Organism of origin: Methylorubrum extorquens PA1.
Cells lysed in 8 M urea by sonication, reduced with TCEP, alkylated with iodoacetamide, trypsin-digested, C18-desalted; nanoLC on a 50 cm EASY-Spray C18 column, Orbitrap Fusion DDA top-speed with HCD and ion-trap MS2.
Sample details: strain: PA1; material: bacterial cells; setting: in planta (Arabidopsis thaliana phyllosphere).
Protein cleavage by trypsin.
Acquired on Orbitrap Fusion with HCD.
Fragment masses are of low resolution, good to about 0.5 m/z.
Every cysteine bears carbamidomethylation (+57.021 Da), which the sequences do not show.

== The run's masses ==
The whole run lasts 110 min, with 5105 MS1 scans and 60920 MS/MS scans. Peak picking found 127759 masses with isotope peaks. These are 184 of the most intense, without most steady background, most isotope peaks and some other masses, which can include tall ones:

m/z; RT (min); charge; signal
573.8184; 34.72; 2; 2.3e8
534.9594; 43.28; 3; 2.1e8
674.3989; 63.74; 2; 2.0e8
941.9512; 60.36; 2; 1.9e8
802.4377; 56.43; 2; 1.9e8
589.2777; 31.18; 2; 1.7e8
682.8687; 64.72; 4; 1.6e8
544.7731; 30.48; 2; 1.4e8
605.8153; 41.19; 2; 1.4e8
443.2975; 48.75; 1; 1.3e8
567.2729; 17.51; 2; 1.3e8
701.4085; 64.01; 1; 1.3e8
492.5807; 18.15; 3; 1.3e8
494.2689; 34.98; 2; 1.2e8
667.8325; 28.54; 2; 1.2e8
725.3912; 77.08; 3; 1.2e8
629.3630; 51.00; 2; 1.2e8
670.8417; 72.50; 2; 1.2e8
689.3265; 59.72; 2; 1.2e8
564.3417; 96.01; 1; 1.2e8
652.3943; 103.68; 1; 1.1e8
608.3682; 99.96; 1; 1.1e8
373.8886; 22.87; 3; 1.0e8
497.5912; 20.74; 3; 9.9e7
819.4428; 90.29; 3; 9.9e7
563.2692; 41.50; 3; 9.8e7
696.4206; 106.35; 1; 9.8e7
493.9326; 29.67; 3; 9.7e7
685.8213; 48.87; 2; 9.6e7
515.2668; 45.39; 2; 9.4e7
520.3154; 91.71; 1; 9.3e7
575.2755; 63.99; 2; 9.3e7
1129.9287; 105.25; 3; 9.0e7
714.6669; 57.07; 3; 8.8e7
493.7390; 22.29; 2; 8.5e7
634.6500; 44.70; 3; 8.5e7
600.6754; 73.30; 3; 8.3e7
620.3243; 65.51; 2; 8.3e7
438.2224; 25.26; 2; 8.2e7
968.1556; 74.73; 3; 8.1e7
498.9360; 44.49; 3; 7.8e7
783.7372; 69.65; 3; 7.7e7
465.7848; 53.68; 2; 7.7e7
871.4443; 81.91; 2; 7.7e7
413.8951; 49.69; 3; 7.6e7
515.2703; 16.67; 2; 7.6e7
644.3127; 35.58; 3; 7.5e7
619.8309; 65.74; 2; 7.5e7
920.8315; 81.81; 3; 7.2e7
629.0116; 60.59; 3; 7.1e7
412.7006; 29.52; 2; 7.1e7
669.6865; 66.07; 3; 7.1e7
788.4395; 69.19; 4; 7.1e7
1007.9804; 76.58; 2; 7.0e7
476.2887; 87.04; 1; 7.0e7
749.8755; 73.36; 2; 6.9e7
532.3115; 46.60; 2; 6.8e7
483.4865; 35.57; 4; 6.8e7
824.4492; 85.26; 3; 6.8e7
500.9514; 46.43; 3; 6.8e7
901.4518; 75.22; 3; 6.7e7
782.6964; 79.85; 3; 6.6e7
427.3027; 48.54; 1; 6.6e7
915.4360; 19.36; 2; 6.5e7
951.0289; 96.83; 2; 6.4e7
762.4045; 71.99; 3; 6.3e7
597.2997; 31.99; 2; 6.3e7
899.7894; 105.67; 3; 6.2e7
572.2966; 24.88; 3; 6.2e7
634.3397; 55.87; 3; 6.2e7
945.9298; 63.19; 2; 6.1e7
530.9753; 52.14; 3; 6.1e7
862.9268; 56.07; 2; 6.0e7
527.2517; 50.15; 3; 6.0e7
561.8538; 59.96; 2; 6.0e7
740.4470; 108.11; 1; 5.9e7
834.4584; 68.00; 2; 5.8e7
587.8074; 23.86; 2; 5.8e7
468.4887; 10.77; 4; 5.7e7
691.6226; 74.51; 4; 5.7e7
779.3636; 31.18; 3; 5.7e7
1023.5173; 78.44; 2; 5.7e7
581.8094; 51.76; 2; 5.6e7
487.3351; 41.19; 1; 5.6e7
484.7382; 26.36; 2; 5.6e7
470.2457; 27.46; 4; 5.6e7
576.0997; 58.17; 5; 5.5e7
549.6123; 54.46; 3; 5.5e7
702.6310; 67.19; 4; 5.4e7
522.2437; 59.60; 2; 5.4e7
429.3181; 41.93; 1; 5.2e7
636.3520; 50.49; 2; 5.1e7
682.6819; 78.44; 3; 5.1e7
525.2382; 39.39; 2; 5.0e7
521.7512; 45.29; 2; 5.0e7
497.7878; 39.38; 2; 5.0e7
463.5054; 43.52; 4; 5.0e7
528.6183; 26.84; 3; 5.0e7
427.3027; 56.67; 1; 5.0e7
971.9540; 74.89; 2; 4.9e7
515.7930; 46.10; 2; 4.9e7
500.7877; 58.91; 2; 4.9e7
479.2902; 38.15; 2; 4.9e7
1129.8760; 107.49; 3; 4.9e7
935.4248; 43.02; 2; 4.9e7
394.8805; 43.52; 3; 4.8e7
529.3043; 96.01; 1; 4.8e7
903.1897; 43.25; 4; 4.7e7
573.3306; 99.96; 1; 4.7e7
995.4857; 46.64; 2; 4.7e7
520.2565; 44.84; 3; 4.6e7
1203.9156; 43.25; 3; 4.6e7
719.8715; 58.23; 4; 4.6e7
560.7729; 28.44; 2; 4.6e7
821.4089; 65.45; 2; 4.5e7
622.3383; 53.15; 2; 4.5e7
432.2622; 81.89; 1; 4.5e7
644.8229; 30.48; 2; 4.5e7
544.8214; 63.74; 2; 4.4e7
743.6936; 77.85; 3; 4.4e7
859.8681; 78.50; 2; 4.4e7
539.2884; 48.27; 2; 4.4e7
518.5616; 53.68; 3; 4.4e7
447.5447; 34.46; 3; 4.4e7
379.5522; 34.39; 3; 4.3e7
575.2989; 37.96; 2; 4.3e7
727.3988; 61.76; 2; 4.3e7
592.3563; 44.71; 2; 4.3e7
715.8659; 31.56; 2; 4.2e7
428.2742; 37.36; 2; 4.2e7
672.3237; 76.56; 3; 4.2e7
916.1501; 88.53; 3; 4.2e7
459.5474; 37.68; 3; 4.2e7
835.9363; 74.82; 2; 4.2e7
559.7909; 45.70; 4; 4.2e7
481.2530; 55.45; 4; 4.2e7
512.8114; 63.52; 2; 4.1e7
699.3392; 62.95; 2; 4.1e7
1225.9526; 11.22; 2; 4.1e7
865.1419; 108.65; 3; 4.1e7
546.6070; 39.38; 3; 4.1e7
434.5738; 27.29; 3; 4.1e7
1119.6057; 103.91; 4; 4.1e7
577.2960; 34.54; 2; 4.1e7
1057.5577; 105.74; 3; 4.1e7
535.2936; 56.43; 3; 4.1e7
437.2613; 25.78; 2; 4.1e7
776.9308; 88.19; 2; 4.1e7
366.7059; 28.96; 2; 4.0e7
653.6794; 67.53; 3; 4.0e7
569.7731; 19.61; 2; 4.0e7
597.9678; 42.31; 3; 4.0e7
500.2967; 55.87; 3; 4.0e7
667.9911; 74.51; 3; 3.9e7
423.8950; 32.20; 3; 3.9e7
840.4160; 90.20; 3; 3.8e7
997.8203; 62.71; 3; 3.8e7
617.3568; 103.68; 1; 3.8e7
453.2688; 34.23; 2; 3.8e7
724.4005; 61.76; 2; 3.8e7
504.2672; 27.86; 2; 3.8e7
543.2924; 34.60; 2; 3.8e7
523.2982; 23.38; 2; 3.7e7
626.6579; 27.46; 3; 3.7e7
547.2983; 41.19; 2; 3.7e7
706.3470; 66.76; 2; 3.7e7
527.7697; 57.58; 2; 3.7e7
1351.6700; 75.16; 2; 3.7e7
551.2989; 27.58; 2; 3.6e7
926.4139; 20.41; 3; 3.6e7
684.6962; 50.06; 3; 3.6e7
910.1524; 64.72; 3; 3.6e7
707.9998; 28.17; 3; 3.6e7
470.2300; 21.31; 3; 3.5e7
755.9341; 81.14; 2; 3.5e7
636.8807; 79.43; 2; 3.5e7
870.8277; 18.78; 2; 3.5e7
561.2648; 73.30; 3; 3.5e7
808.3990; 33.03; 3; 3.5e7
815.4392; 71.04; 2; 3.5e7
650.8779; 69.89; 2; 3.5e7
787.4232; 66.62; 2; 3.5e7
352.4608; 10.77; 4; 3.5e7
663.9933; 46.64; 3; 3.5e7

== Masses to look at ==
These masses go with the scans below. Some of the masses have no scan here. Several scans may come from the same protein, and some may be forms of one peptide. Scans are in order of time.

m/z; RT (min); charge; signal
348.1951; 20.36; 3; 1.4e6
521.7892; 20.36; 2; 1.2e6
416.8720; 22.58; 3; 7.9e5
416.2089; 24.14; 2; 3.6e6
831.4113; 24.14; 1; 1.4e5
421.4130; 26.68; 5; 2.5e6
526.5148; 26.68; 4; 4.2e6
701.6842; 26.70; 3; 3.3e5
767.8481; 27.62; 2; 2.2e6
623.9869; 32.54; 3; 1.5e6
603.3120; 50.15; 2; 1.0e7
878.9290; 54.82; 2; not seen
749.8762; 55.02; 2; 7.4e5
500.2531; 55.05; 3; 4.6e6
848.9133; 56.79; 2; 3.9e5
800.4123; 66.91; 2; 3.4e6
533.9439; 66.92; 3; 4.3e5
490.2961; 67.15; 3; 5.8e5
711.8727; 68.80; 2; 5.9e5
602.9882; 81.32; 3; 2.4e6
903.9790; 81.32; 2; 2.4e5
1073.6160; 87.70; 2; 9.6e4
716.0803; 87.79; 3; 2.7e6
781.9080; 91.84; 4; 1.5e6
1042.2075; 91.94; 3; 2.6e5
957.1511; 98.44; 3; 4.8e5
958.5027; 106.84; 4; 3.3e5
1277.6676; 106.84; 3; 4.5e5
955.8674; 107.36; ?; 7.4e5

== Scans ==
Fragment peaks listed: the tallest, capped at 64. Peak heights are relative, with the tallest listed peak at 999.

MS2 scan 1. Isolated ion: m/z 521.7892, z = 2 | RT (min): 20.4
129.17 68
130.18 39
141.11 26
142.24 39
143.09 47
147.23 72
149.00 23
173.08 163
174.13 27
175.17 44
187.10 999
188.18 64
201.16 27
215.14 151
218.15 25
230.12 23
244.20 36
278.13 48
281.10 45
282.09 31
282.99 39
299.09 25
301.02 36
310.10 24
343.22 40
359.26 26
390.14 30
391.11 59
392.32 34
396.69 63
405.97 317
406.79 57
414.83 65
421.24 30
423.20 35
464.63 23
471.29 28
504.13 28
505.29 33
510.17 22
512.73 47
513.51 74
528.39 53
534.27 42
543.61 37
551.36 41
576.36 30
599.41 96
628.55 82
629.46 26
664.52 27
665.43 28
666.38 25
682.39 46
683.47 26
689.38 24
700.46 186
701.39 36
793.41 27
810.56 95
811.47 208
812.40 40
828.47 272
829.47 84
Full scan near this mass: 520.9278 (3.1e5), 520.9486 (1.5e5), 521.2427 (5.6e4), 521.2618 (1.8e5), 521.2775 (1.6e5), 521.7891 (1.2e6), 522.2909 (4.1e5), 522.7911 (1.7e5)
Ion assignments:
187.10 → a_2
405.97 → y_7-H2O^2+
828.47 → y_7
811.47 → y_7-NH3
700.46 → y_6
215.14 → b_2
599.41 → y_5
810.56 → y_7-H2O
829.47 → y_7 isotope
147.23 → y_1
129.17 → y_1-H2O
528.39 → y_4
278.13 → y_2
682.39 → y_6-H2O
812.40 → y_7-NH3 isotope
343.22 → b_3
701.39 → y_6 isotope
Likeliest peptide: TIQTAHLMK
Match confidence: 99%

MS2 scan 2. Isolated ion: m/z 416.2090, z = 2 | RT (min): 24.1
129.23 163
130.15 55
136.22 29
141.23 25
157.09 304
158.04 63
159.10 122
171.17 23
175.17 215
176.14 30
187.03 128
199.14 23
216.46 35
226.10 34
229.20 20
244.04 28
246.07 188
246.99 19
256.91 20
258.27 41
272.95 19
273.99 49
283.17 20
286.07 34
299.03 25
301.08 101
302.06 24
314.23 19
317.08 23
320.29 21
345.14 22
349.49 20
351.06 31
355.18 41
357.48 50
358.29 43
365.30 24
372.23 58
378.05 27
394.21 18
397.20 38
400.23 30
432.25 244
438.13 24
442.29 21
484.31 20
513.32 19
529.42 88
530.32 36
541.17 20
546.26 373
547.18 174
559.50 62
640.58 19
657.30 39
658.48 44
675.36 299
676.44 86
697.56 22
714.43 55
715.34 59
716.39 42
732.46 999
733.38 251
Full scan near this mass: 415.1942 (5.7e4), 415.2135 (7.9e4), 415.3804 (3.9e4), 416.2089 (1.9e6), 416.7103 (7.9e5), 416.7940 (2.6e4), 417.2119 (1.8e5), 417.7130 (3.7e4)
Ion assignments:
732.46 → y_6
546.26 → y_4
157.09 → b_2
675.36 → y_5
733.38 → y_6 isotope
432.25 → y_3
175.17 → y_1
246.07 → y_2
547.18 → y_4 isotope
129.23 → a_2
159.10 → imm. W
676.44 → y_5 isotope
715.34 → y_6-NH3
372.23 → a_4
714.43 → y_6-H2O
286.07 → b_3
400.23 → b_4
229.20 → y_2-NH3
Likeliest peptide: VGENWAR
Match confidence: 99%

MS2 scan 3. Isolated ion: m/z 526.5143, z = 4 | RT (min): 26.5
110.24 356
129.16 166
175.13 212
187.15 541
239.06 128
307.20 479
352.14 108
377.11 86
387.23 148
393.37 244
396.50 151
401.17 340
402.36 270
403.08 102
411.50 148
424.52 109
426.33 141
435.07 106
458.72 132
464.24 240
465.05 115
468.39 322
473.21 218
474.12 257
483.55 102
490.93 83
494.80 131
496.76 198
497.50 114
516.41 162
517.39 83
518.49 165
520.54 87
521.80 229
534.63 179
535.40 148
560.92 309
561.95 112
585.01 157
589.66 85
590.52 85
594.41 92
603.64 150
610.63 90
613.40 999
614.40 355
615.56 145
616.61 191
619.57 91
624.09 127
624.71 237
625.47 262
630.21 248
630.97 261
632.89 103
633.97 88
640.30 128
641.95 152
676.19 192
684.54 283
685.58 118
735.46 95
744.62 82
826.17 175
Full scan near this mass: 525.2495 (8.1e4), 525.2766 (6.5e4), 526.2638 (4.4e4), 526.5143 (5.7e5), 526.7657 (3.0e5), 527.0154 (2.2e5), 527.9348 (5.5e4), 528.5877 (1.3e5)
Ion assignments:
613.40 → y_5
187.15 → a_2
307.20 → y_5^2+
110.24 → imm. H
614.40 → y_5 isotope
401.17 → y_3
468.39 → y_9^2+
560.92 → y_12^2+
684.54 → y_6
625.47 → y_13^2+
175.13 → y_1
496.76 → y_10^2+ or y_15^3+
676.19 → y_14^2+
826.17 → y_16^2+
516.41 → y_4
585.01 → b_11^2+ or y_17^3+
641.95 → b_13^2+
685.58 → y_6 isotope
352.14 → b_3
735.46 → b_6-H2O or y_15-H2O^2+
744.62 → y_15^2+
Likeliest peptide: TIHTYHTEGAGGGHAPDIIR
Match confidence: 99%

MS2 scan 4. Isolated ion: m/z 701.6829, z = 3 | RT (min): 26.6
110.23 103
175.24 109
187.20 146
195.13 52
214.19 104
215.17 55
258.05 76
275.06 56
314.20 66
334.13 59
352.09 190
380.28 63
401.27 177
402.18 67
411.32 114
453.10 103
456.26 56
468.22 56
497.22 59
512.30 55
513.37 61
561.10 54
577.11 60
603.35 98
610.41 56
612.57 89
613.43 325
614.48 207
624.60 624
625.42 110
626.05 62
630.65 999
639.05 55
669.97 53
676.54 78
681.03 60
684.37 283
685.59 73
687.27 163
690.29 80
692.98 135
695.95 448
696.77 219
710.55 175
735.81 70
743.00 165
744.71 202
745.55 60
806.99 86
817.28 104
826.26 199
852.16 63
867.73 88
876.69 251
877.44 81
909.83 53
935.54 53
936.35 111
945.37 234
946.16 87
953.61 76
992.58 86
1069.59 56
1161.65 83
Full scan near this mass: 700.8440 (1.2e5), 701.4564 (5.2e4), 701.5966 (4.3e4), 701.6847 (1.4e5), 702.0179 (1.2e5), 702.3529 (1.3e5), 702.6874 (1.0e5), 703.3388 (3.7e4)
The same neutral mass as scan 3, in a different charge state and at about the same time. Recurring here: scan 3's b_3, y_1, y_3, y_6, y_12^2+ and y_15^2+.
Ion assignments:
630.65 → y_18^3+
695.95 → precursor-H2O^3+
613.43 → y_5 or b_12^2+
684.37 → y_6
876.69 → y_17^2+
945.37 → y_18^2+
744.71 → y_15^2+
826.26 → y_16^2+ or a_7
352.09 → b_3
401.27 → y_3
710.55 → b_14^2+
187.20 → a_2
411.32 → y_7^2+ or y_13-H2O^3+
175.24 → y_1
453.10 → b_4
110.23 → imm. H
992.58 → y_10
402.18 → y_3 isotope
852.16 → b_17^2+
334.13 → b_3-H2O
561.10 → y_12^2+
935.54 → y_9
Likeliest peptide: TIHTYHTEGAGGGHAPDIIR
Match confidence: 99%

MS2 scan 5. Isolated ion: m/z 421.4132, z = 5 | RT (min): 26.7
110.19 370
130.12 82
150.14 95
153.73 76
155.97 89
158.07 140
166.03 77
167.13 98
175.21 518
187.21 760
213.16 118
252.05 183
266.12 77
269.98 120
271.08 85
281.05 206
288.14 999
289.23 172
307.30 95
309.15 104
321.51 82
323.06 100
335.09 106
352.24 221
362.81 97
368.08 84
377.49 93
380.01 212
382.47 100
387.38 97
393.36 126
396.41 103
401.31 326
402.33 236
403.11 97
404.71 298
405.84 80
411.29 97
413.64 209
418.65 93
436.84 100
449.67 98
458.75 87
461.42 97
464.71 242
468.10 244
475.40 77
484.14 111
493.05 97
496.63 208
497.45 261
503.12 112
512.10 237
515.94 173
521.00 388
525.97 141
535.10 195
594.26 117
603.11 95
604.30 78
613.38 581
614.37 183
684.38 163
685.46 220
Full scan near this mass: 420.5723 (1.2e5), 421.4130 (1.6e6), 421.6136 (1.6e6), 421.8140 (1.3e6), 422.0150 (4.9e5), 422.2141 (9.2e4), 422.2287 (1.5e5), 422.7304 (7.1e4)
The same neutral mass as scan 3, at another charge and at about the same time. Recurring here: that scan's b_3, y_1, y_3, y_5 and y_6.
Ion assignments:
288.14 → y_2
187.21 → a_2
613.38 → y_5
175.21 → y_1
521.00 → b_9^2+
110.19 → imm. H
401.31 → y_3
352.24 → b_3
614.37 → y_5 isotope
684.38 → y_6
158.07 → y_1-NH3
Likeliest peptide: TIHTYHTEGAGGGHAPDIIR
Match confidence: 99%

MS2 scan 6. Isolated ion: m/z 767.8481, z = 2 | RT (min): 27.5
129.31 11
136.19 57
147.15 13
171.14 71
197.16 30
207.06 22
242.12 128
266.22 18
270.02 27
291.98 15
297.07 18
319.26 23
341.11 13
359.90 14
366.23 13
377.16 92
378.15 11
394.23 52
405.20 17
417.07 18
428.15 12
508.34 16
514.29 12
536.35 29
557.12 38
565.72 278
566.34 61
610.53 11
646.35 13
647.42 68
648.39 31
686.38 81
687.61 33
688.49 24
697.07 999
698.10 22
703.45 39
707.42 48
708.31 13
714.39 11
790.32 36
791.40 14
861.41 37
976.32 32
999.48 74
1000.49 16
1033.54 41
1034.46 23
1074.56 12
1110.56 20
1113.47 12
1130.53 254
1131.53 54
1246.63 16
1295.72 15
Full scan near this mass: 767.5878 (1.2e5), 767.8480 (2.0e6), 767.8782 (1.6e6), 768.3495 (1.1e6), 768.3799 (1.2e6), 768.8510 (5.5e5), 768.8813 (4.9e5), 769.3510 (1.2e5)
Ion assignments:
565.72 → y_11^2+
1130.53 → y_11
242.12 → b_3
377.16 → a_4
686.38 → y_6-NH3
171.14 → b_2
647.42 → y_12^2+
136.19 → imm. Y
1131.53 → y_11 isotope
1033.54 → y_10
703.45 → y_6
790.32 → y_7
976.32 → y_9
1034.46 → y_10 isotope
791.40 → y_7 isotope
Likeliest peptide: LGAYPGDASGNDNQR
Match confidence: 99%

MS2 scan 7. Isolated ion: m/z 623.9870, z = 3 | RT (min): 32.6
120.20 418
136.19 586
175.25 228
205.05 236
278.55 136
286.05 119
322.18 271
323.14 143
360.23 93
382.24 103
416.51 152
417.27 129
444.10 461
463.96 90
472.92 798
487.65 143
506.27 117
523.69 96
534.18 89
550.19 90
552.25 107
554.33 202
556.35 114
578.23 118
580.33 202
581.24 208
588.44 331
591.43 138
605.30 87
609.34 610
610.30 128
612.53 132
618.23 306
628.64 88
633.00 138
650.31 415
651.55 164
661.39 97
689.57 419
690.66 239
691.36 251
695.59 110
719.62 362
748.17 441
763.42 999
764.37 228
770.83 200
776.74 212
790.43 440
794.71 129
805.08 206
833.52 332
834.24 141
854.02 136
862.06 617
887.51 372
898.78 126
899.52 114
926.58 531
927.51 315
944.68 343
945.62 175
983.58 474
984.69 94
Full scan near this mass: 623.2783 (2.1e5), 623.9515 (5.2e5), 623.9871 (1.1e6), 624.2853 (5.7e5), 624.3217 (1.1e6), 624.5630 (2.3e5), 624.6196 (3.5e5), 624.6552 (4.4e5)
Ion assignments:
763.42 → b_6
472.92 → y_9^2+
136.19 → imm. Y
926.58 → b_7
983.58 → b_8
444.10 → y_8^2+
790.43 → y_7
689.57 → y_6
650.31 → b_5
887.51 → y_8
944.68 → y_9
588.44 → y_5
927.51 → b_7 isotope
618.23 → precursor-H2O^3+
690.66 → y_6 isotope
175.25 → y_1
764.37 → b_6 isotope
554.33 → y_10^2+
945.62 → y_9 isotope
416.51 → y_3
633.00 → b_11-H2O^2+
591.43 → b_10^2+
382.24 → b_6^2+
984.69 → b_8 isotope
463.96 → b_7^2+ or y_9-H2O^2+
Likeliest peptide: RQYSDLYGPTTGDKIR
Match confidence: 99%

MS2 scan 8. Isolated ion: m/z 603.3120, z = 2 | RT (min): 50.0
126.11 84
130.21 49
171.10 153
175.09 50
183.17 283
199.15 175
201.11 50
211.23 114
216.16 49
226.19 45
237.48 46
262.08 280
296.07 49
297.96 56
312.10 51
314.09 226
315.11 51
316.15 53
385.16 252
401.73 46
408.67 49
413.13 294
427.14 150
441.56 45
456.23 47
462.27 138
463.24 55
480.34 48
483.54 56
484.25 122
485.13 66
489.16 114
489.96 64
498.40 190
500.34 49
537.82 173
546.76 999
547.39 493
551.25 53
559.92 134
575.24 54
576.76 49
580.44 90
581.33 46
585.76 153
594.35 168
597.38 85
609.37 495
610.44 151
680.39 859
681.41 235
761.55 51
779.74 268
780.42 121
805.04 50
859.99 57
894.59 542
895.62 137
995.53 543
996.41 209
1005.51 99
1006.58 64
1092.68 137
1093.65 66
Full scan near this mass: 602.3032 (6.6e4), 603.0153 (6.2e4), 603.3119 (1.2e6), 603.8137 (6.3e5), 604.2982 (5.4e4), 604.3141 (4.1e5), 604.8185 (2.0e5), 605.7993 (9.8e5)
Ion assignments:
546.76 → y_10^2+
680.39 → y_6
995.53 → y_9
894.59 → y_8
609.37 → y_5
183.17 → a_2
262.08 → y_2
681.41 → y_6 isotope
996.41 → y_9 isotope
498.40 → y_9^2+ or a_5
537.82 → y_10-H2O^2+
594.35 → precursor-H2O^2+
610.44 → y_5 isotope
427.14 → b_4
462.27 → y_4
895.62 → y_8 isotope
1092.68 → y_10
211.23 → b_2
597.38 → b_6
1093.65 → y_10 isotope
463.24 → y_4 isotope
761.55 → y_7-H2O
312.10 → b_3
175.09 → y_1
Likeliest peptide: IPTDVAFAESR
Match confidence: 99%

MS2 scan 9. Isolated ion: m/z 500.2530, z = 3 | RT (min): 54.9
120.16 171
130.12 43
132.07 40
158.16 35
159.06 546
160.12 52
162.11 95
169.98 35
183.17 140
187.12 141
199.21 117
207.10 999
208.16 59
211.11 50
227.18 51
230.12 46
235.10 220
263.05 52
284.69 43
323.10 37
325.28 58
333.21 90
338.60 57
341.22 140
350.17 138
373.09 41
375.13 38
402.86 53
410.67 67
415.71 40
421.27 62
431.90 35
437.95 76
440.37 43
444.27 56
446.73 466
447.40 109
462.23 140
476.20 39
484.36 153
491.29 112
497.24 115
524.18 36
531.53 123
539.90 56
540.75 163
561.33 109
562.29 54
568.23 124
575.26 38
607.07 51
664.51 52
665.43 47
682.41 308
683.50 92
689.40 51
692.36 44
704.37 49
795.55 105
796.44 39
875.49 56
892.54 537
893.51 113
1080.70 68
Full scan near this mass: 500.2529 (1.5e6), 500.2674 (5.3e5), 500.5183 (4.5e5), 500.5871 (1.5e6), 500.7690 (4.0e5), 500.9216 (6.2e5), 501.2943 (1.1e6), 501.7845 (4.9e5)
Ion assignments:
207.10 → a_2
159.06 → imm. W
892.54 → y_9
446.73 → y_9^2+
682.41 → y_7
235.10 → b_2
120.16 → imm. F
187.12 → y_2-NH3
341.22 → y_3
350.17 → b_3
568.23 → y_6
497.24 → y_5
893.51 → y_9 isotope
795.55 → y_8
683.50 → y_7 isotope
421.27 → b_4
875.49 → y_9-NH3
539.90 → y_10^2+
704.37 → b_6
284.69 → y_6^2+
440.37 → y_4
130.12 → y_1-NH3
796.44 → y_8 isotope
575.26 → y_11^2+
Likeliest peptide: SFDAWPINAGVHGK
Match confidence: 99%

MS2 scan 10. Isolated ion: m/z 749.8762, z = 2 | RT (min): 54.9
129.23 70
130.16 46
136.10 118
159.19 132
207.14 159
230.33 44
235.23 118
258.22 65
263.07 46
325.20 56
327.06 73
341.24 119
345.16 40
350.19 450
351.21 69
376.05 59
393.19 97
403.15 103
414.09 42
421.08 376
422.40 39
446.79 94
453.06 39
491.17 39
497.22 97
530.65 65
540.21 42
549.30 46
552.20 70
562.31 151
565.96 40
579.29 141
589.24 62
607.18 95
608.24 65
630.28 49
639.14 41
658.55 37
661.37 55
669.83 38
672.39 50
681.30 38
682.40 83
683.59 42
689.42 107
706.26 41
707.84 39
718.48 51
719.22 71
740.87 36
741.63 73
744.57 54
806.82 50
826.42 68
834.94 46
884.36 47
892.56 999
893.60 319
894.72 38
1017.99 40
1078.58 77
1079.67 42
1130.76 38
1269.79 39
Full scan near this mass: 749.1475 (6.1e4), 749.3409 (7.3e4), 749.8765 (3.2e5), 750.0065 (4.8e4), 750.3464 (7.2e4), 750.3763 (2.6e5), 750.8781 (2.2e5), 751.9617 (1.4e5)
Same neutral mass as scan 9, at another charge and at about the same time. Shared peaks include scan 9's b_2, b_3, b_4, y_3, y_5, y_7, y_9 and y_9^2+.
Ion assignments:
892.56 → y_9
350.19 → b_3
421.08 → b_4
893.60 → y_9 isotope
207.14 → a_2
579.29 → a_5
159.19 → imm. W
341.24 → y_3
235.23 → b_2
403.15 → b_4-H2O
497.22 → y_5
393.19 → a_4
607.18 → b_5
446.79 → y_9^2+
682.40 → y_7
1078.58 → y_10
129.23 → y_1-H2O
351.21 → b_3 isotope
589.24 → b_5-H2O
683.59 → y_7 isotope
1079.67 → y_10 isotope
740.87 → precursor-H2O^2+
Likeliest peptide: SFDAWPINAGVHGK
Match confidence: 99%

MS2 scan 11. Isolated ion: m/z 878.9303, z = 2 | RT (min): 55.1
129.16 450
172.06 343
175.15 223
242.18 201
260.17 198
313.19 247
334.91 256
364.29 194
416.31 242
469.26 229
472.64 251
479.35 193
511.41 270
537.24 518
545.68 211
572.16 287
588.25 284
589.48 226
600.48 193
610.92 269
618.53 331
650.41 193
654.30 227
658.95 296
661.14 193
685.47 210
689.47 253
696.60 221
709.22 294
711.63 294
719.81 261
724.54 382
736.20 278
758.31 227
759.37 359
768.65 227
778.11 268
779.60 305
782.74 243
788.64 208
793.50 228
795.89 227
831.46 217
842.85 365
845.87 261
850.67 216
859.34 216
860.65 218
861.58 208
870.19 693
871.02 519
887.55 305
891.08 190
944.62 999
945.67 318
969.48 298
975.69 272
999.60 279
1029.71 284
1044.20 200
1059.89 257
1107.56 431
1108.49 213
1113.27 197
Against scan 7, the neutral mass is about 113.09 Da lighter. The peaks in common include that scan's y_1, y_3, y_5, y_6, y_8 and y_9. Shifted by that mass: that scan's b_5 to 537.24 (b_4 here), b_6 to 650.41 (b_5 here).
Ion assignments:
944.62 → y_9
870.19 → precursor-H2O^2+
537.24 → b_4
1107.56 → y_10
172.06 → b_1
945.67 → y_9 isotope
887.55 → y_8
588.25 → y_5
610.92 → y_11^2+
334.91 → b_2
689.47 → y_6
416.31 → y_3
793.50 → y_14^2+
175.15 → y_1
1108.49 → y_10 isotope
650.41 → b_5
Likeliest peptide: (carb)-QYSDLYGPTTGDKIR
Match confidence: 90%

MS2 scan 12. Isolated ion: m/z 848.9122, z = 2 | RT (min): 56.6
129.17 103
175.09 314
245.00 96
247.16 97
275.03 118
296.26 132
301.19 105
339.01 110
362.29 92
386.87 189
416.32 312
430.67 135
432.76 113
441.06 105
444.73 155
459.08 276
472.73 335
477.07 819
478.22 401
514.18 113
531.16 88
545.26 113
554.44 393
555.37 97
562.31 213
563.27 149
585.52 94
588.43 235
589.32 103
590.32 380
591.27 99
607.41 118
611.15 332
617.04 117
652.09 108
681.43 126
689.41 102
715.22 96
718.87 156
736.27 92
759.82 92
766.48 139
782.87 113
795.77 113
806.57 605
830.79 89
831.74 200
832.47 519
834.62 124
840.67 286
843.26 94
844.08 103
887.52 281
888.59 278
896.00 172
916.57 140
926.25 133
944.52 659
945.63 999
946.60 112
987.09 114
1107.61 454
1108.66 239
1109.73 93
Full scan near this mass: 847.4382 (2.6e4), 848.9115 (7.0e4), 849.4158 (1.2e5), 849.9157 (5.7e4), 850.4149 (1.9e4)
Compared with scan 11, the neutral mass is about 60.04 Da lighter. Recurring here: scan 11's y_1, y_3, y_5, y_6, y_8, y_9, y_10 and y_11^2+. Moved by the same mass: that scan's b_2 to 275.03, b_4 to 477.07, b_5 to 590.32.
Ion assignments:
477.07 → b_4
944.52 → y_9
1107.61 → y_10
554.44 → y_10^2+
590.32 → b_5
472.73 → y_9^2+
611.15 → y_11^2+
175.09 → y_1
416.32 → y_3
887.52 → y_8
459.08 → b_4-H2O
1108.66 → y_10 isotope
588.43 → y_5
562.31 → a_5
275.03 → b_2
589.32 → y_5 isotope
689.41 → y_6
591.27 → b_5 isotope
247.16 → a_2
362.29 → b_3
736.27 → b_6-NH3
Likeliest peptide: (pyro)-QYSDLYGPTTGDKIR
Match confidence: 99%

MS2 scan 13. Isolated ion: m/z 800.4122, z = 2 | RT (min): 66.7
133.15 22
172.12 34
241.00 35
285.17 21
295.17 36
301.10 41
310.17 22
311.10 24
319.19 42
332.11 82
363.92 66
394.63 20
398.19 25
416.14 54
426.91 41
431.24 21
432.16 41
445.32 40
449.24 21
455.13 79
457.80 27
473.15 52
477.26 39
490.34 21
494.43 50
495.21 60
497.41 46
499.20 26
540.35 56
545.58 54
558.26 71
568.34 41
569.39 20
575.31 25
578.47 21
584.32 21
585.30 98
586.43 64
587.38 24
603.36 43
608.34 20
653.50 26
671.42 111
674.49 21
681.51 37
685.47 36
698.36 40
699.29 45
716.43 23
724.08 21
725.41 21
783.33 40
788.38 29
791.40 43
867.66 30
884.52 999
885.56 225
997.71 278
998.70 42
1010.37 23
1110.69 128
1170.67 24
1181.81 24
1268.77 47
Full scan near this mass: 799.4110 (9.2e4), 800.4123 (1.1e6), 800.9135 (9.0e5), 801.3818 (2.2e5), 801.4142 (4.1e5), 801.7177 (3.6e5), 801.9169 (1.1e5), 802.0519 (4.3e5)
Ion assignments:
884.52 → y_7
997.71 → y_8
885.56 → y_7 isotope
1110.69 → y_9
585.30 → b_6-H2O
332.11 → b_3
473.15 → b_5-NH3
1268.77 → y_11
699.29 → b_7-NH3
603.36 → b_6
791.40 → precursor-H2O^2+
998.70 → y_8 isotope
698.36 → b_7-H2O
172.12 → b_2
575.31 → a_6
1181.81 → y_10
716.43 → b_7
674.49 → y_5
Likeliest peptide: GNCSALLPIEEQIR
Match confidence: 99%

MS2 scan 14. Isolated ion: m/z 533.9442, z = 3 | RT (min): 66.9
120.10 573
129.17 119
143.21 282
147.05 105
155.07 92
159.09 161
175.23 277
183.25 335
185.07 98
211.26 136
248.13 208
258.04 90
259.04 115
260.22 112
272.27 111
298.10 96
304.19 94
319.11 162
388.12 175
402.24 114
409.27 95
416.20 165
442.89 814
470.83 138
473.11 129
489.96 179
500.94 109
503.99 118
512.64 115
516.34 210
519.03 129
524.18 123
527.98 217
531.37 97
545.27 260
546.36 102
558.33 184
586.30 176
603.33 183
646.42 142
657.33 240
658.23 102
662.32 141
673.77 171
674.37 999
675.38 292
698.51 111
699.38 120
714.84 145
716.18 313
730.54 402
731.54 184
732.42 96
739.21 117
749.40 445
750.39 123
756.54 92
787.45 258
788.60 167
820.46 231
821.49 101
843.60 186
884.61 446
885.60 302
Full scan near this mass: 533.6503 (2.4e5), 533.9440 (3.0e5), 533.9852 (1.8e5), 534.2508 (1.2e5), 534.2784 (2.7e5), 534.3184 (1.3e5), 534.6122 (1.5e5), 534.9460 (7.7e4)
The same neutral mass as scan 13, at another charge and at about the same time. Shared peaks include scan 13's b_6, b_7, y_5 and y_7.
Ion assignments:
674.37 → y_5
442.89 → y_7^2+
884.61 → y_7
716.18 → b_7
885.60 → y_7 isotope
675.38 → y_5 isotope
175.23 → y_1
545.27 → y_4
787.45 → y_6
603.33 → b_6
586.30 → b_6-NH3
788.60 → y_6 isotope
416.20 → y_3
714.84 → y_12^2+
546.36 → y_4 isotope
304.19 → a_3
155.07 → b_2-NH3
Likeliest peptide: GNCSALLPIEEQIR
Match confidence: 99%

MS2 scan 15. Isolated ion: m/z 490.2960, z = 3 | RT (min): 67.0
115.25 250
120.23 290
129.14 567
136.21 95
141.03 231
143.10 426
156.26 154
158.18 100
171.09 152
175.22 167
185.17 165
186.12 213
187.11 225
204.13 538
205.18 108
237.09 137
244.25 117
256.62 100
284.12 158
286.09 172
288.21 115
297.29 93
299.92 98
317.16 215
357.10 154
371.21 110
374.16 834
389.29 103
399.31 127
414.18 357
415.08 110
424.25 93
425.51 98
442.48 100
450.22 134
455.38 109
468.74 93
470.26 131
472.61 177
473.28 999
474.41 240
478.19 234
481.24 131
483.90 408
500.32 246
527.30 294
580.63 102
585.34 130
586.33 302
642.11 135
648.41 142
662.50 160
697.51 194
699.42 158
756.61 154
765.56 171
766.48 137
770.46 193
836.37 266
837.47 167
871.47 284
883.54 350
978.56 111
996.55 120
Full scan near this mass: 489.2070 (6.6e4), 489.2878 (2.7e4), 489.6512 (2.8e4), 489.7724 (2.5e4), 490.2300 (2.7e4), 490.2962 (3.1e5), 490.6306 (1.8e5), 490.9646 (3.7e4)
Ion assignments:
473.28 → y_5
374.16 → y_4
129.14 → y_1-H2O
204.13 → y_2
883.54 → b_9
586.33 → y_6
871.47 → y_9
500.32 → y_10^2+
474.41 → y_5 isotope
187.11 → b_2 or y_2-NH3
317.16 → y_3
186.12 → y_2-H2O
770.46 → b_8
699.42 → y_7 or y_14^2+
357.10 → b_4 or b_7^2+
756.61 → y_8
237.09 → y_5^2+
642.11 → y_13^2+
470.26 → b_5
585.34 → y_12^2+
996.55 → b_10
978.56 → b_10-H2O
442.48 → b_9^2+
Likeliest peptide: ADLGIKN(deam)GLIVGIGK
Match confidence: 98%

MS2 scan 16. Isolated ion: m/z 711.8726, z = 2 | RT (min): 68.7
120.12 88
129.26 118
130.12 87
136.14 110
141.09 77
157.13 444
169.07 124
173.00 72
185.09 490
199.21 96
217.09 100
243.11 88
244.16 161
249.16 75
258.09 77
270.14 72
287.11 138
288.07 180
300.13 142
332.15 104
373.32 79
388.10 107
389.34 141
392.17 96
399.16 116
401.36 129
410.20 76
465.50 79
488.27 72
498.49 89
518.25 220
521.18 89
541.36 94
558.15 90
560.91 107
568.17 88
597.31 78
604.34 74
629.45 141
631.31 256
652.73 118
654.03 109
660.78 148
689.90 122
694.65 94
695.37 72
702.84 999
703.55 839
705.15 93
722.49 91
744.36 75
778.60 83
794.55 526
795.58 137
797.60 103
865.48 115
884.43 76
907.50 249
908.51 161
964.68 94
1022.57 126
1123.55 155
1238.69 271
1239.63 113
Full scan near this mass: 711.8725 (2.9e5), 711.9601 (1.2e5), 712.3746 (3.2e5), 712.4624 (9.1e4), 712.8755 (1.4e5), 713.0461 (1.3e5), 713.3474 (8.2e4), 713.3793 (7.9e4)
Ion assignments:
702.84 → precursor-H2O^2+
794.55 → y_6
185.09 → b_2
157.13 → a_2
1238.69 → y_10
631.31 → y_5
907.50 → y_7
518.25 → y_4
908.51 → y_7 isotope
1123.55 → y_9
300.13 → b_3
389.34 → y_3
629.45 → b_6
795.58 → y_6 isotope
401.36 → b_4
1022.57 → y_8
129.26 → y_1-H2O
1239.63 → y_10 isotope
136.14 → imm. Y
373.32 → a_4
258.09 → y_2-H2O
488.27 → a_5
Likeliest peptide: LADTDLYIEIEK
Match confidence: 99%

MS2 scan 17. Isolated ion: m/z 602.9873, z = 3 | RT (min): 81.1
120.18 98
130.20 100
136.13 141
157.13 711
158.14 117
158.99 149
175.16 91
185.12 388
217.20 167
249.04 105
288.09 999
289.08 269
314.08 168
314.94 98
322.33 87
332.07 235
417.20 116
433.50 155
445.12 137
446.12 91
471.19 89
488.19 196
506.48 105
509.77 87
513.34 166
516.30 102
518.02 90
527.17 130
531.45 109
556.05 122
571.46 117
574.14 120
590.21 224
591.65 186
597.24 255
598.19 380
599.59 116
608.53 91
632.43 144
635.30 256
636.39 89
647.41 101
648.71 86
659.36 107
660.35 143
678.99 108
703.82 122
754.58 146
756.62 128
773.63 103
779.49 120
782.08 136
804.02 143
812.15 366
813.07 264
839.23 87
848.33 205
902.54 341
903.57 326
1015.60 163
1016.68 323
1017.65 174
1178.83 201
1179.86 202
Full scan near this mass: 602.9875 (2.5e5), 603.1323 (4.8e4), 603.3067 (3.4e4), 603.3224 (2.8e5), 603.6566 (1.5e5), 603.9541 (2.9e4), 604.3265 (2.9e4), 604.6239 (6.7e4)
Against scan 16, the neutral mass is about 384.21 Da heavier. Recurring here: scan 16's b_2. Shifted by that mass: that scan's y_4 to 902.54 (y_7 here), y_5 to 1015.60 (y_8 here).
Ion assignments:
288.09 → y_2
157.13 → a_2 or y_1-H2O
185.12 → b_2
812.15 → y_13^2+
902.54 → y_7
597.24 → precursor-H2O^3+
513.34 → y_4-H2O
1015.60 → y_8
754.58 → y_12^2+
660.35 → y_5
136.13 → imm. Y
703.82 → y_11^2+
531.45 → y_4
516.30 → b_5
175.16 → y_1
518.02 → b_9^2+
Likeliest peptide: LADTDLYIEIEKDLR
Match confidence: 99%

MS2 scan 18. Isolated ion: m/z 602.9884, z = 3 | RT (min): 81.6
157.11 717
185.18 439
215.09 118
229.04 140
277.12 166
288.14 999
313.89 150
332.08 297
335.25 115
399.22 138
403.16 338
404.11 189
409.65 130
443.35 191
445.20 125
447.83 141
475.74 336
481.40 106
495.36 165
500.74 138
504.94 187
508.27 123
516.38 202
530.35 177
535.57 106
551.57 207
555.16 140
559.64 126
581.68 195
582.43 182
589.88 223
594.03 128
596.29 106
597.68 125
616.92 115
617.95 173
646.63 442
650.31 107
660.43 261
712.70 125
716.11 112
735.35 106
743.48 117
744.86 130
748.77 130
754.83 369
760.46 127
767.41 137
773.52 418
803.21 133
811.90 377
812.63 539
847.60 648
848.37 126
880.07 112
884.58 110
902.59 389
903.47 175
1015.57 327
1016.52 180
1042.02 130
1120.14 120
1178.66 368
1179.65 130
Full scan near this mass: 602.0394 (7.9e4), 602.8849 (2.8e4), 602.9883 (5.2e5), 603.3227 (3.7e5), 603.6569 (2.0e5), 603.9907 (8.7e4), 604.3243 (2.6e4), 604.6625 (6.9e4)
The same precursor as scan 17 and at about the same time. Shared peaks include scan 17's b_2, b_5, y_2, y_5, y_7, y_8, y_12^2+ and y_13^2+.
Ion assignments:
288.14 → y_2
157.11 → y_1-H2O or a_2
847.60 → y_14^2+
646.63 → y_10^2+
185.18 → b_2
773.52 → y_6
902.59 → y_7
811.90 → y_13^2+
754.83 → y_12^2+
1178.66 → y_9
403.16 → y_3
1015.57 → y_8
660.43 → y_5
589.88 → y_9^2+
516.38 → b_5
1016.52 → y_8 isotope
903.47 → y_7 isotope
1179.65 → y_9 isotope
760.46 → b_13^2+
508.27 → y_8^2+
Likeliest peptide: LADTDLYIEIEKDLR
Match confidence: 99%

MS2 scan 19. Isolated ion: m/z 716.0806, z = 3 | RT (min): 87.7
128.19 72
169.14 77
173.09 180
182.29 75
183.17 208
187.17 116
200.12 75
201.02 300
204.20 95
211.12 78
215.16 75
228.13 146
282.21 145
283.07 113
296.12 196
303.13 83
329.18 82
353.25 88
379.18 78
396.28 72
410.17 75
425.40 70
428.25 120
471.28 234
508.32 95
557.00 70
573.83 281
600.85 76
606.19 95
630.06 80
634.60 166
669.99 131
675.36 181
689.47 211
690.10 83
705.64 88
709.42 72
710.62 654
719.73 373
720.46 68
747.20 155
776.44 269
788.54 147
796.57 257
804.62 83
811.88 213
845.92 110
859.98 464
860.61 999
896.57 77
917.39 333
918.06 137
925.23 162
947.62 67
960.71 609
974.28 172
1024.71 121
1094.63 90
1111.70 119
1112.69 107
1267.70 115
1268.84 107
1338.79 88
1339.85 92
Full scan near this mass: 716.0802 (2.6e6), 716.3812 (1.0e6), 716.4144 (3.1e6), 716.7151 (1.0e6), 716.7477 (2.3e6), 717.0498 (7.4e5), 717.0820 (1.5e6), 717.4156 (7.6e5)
Ion assignments:
859.98 → y_18^2+
719.73 → y_15^2+
917.39 → y_19^2+
201.02 → b_2
573.83 → y_18^3+
776.44 → y_16^2+
811.88 → y_17^2+
183.17 → b_2-H2O
296.12 → b_3-H2O
675.36 → y_7
173.09 → a_2
634.60 → y_13^2+
788.54 → y_8
669.99 → y_14^2+
1024.71 → y_10
428.25 → b_4
1111.70 → y_11
187.17 → y_2-NH3
1267.70 → y_13
1268.84 → y_13 isotope
508.32 → b_5-NH3
204.20 → y_2
1339.85 → y_14 isotope
1338.79 → y_14
303.13 → y_3
410.17 → b_4-H2O
709.42 → b_7
Likeliest peptide: VTINPAIVAGVSHVIGSVEVGK
Match confidence: 99%

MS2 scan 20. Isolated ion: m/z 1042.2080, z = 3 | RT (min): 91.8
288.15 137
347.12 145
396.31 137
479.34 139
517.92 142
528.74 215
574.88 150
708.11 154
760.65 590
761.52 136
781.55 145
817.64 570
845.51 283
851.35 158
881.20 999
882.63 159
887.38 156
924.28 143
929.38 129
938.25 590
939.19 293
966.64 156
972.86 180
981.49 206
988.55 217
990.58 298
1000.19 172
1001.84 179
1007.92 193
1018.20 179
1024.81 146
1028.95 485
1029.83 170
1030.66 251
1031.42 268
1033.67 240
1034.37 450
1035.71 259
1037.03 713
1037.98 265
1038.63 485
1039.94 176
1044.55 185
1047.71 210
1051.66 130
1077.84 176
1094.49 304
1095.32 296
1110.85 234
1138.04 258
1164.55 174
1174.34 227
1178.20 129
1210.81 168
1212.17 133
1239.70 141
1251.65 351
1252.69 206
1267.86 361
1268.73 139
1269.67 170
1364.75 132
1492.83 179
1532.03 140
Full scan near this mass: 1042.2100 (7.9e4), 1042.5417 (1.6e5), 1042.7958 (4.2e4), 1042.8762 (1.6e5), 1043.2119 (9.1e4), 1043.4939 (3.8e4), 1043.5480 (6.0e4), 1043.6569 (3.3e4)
Ion assignments:
881.20 → b_17^2+
938.25 → y_9
760.65 → b_14^2+
1028.95 → b_20-H2O^2+ or b_20-NH3^2+
1038.63 → b_10-NH3
1267.86 → b_12
1251.65 → y_12
1094.49 → b_21^2+
939.19 → y_9 isotope
845.51 → b_16^2+
1035.71 → y_20^2+
1138.04 → b_22^2+
981.49 → b_19^2+
1252.69 → y_12 isotope
1492.83 → y_15
1164.55 → y_11
851.35 → y_8
1239.70 → a_12
1268.73 → b_12 isotope
1364.75 → y_13
1051.66 → y_10
Likeliest peptide: VRAETIAAENVLHDLGAISILSSDSQAMGR
Match confidence: 90%

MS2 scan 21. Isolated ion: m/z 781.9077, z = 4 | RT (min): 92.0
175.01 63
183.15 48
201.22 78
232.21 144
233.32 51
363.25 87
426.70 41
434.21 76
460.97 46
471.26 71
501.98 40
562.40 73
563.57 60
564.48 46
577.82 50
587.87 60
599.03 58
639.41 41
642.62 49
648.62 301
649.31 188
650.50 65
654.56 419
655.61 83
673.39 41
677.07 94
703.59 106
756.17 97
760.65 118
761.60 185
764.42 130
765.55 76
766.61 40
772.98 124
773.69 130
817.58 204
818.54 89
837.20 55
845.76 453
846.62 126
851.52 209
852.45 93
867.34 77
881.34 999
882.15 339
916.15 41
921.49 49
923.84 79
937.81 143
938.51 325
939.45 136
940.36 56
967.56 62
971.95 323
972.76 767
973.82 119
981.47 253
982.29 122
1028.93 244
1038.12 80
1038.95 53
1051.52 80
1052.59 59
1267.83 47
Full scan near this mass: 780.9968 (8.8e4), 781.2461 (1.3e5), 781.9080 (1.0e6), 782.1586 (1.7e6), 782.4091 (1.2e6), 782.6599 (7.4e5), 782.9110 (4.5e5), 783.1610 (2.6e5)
Same neutral mass as scan 20, at another charge and at about the same time. Recurring here: that scan's b_12, b_14^2+, b_16^2+, b_17^2+, b_19^2+, y_8, y_9 and y_10.
Ion assignments:
881.34 → b_17^2+
845.76 → b_16^2+
654.56 → b_19^3+
938.51 → y_9
981.47 → b_19^2+
851.52 → y_8
649.31 → y_6
232.21 → y_2
937.81 → b_18^2+
939.45 → y_9 isotope
764.42 → y_7
760.65 → b_14^2+
852.45 → y_8 isotope
363.25 → y_3
1051.52 → y_10
434.21 → y_4
765.55 → y_7 isotope
562.40 → y_5
471.26 → b_9^2+
650.50 → y_6 isotope
1052.59 → y_10 isotope
577.82 → b_11^2+
1267.83 → b_12
Likeliest peptide: VRAETIAAENVLHDLGAISILSSDSQAMGR
Match confidence: 99%

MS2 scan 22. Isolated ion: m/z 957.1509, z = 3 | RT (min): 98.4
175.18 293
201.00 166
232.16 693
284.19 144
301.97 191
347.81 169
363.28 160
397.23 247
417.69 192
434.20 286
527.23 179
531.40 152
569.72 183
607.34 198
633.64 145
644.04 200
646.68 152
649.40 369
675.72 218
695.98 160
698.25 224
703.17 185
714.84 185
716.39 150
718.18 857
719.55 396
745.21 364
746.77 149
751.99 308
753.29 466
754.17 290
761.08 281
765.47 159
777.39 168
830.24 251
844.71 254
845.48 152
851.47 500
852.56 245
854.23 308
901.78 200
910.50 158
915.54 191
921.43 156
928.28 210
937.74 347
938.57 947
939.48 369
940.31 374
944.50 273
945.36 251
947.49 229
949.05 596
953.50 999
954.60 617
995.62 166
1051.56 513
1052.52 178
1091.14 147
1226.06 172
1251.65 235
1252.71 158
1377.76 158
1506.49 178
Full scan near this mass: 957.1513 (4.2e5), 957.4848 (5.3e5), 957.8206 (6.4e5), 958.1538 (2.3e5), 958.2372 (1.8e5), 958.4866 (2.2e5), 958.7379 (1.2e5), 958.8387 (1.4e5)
Compared with scan 21, this peptide measures about 255.17 Da lighter. The peaks in common include that scan's y_2, y_3, y_4, y_6, y_8, y_9 and y_10. Shifted by that mass, divided by the ion's charge: that scan's b_16^2+ to 718.18 (b_14^2+ here), b_17^2+ to 753.29 (b_15^2+ here).
Ion assignments:
938.57 → y_9
718.18 → b_14^2+
232.16 → y_2
1051.56 → y_10
851.47 → y_8
753.29 → b_15^2+
649.40 → y_6
939.48 → y_9 isotope
175.18 → y_1
434.20 → y_4
844.71 → b_17-H2O^2+
397.23 → b_4-H2O
852.56 → y_8 isotope
1251.65 → y_12
1052.52 → y_10 isotope
995.62 → b_10-NH3
363.28 → y_3
1252.71 → y_12 isotope
1377.76 → b_13
921.43 → y_9-NH3
746.77 → y_15^2+
284.19 → b_3-H2O
Likeliest peptide: AETIAAENVLHDLGAISILSSDSQAMGR
Match confidence: 99%

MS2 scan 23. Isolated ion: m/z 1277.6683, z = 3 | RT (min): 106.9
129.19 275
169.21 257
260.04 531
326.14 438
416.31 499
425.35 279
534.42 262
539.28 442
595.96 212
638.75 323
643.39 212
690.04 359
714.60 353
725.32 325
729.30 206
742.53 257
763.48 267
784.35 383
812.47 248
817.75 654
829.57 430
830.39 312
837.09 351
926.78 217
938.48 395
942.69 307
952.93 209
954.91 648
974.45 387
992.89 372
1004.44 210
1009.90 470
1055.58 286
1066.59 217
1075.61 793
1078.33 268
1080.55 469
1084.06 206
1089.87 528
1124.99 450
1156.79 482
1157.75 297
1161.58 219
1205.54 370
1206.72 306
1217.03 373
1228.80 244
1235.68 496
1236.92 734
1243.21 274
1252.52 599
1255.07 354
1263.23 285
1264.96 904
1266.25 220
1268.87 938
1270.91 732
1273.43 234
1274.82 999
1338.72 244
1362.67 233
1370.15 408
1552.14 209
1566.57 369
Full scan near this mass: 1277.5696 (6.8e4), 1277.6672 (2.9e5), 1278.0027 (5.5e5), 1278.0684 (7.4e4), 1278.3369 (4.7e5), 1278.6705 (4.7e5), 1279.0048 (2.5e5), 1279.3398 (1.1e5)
Ion assignments:
1252.52 → b_11
260.04 → y_2
416.31 → y_4
1156.79 → y_11
1124.99 → b_22^2+
829.57 → y_8
1370.15 → y_13
714.60 → y_7
942.69 → y_9
1157.75 → y_11 isotope
1055.58 → y_10
129.19 → y_1-H2O
812.47 → y_8-NH3
643.39 → y_6
1004.44 → y_19^2+
Likeliest peptide: TLRDGMGYDNELTSAAGAPDLVITNVTILDAVQGVIK
Match confidence: 90%

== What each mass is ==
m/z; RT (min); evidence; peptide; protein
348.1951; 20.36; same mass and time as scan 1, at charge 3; TIQTAHLMK; ureC
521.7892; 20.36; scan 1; TIQTAHLMK; ureC
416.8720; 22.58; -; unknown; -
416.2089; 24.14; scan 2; VGENWAR; ureC
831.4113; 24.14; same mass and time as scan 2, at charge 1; VGENWAR; ureC
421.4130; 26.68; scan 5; TIHTYHTEGAGGGHAPDIIR; ureC
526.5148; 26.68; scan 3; TIHTYHTEGAGGGHAPDIIR; ureC
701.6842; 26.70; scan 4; TIHTYHTEGAGGGHAPDIIR; ureC
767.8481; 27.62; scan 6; LGAYPGDASGNDNQR; ureC
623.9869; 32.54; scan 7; RQYSDLYGPTTGDKIR; ureC
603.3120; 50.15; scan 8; IPTDVAFAESR; ureC
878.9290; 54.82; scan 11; (carb)-QYSDLYGPTTGDKIR; ureC
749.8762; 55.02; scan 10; SFDAWPINAGVHGK; ureC
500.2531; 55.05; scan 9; SFDAWPINAGVHGK; ureC
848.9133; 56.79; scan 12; (pyro)-QYSDLYGPTTGDKIR; ureC
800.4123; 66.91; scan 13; GNCSALLPIEEQIR; ureC
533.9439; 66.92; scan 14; GNCSALLPIEEQIR; ureC
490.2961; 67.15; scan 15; ADLGIKN(deam)GLIVGIGK; ureC
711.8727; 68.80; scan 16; LADTDLYIEIEK; ureC
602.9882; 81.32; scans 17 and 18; LADTDLYIEIEKDLR; ureC
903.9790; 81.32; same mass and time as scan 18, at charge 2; LADTDLYIEIEKDLR; ureC
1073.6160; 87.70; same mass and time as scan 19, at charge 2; VTINPAIVAGVSHVIGSVEVGK; ureC
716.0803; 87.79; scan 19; VTINPAIVAGVSHVIGSVEVGK; ureC
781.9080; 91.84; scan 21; VRAETIAAENVLHDLGAISILSSDSQAMGR; ureC
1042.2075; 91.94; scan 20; VRAETIAAENVLHDLGAISILSSDSQAMGR; ureC
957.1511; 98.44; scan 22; AETIAAENVLHDLGAISILSSDSQAMGR; ureC
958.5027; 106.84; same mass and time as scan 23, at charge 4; TLRDGMGYDNELTSAAGAPDLVITNVTILDAVQGVIK; ureC
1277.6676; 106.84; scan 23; TLRDGMGYDNELTSAAGAPDLVITNVTILDAVQGVIK; ureC
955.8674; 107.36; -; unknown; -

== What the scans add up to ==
- Scans 1, 2, 3, 4, 5, 6, 7, 8, 9, 10, 11, 12, 13, 14, 15, 16, 17, 18, 19, 20, 21, 22 and 23: 16 peptides of Urease subunit alpha (ureC, B7KRY2, Methylorubrum extorquens). These scans cover residues 7-37, 50-101, 188-215, 272-291, 331-387, 390-404 and 412-433 of its 572 residues.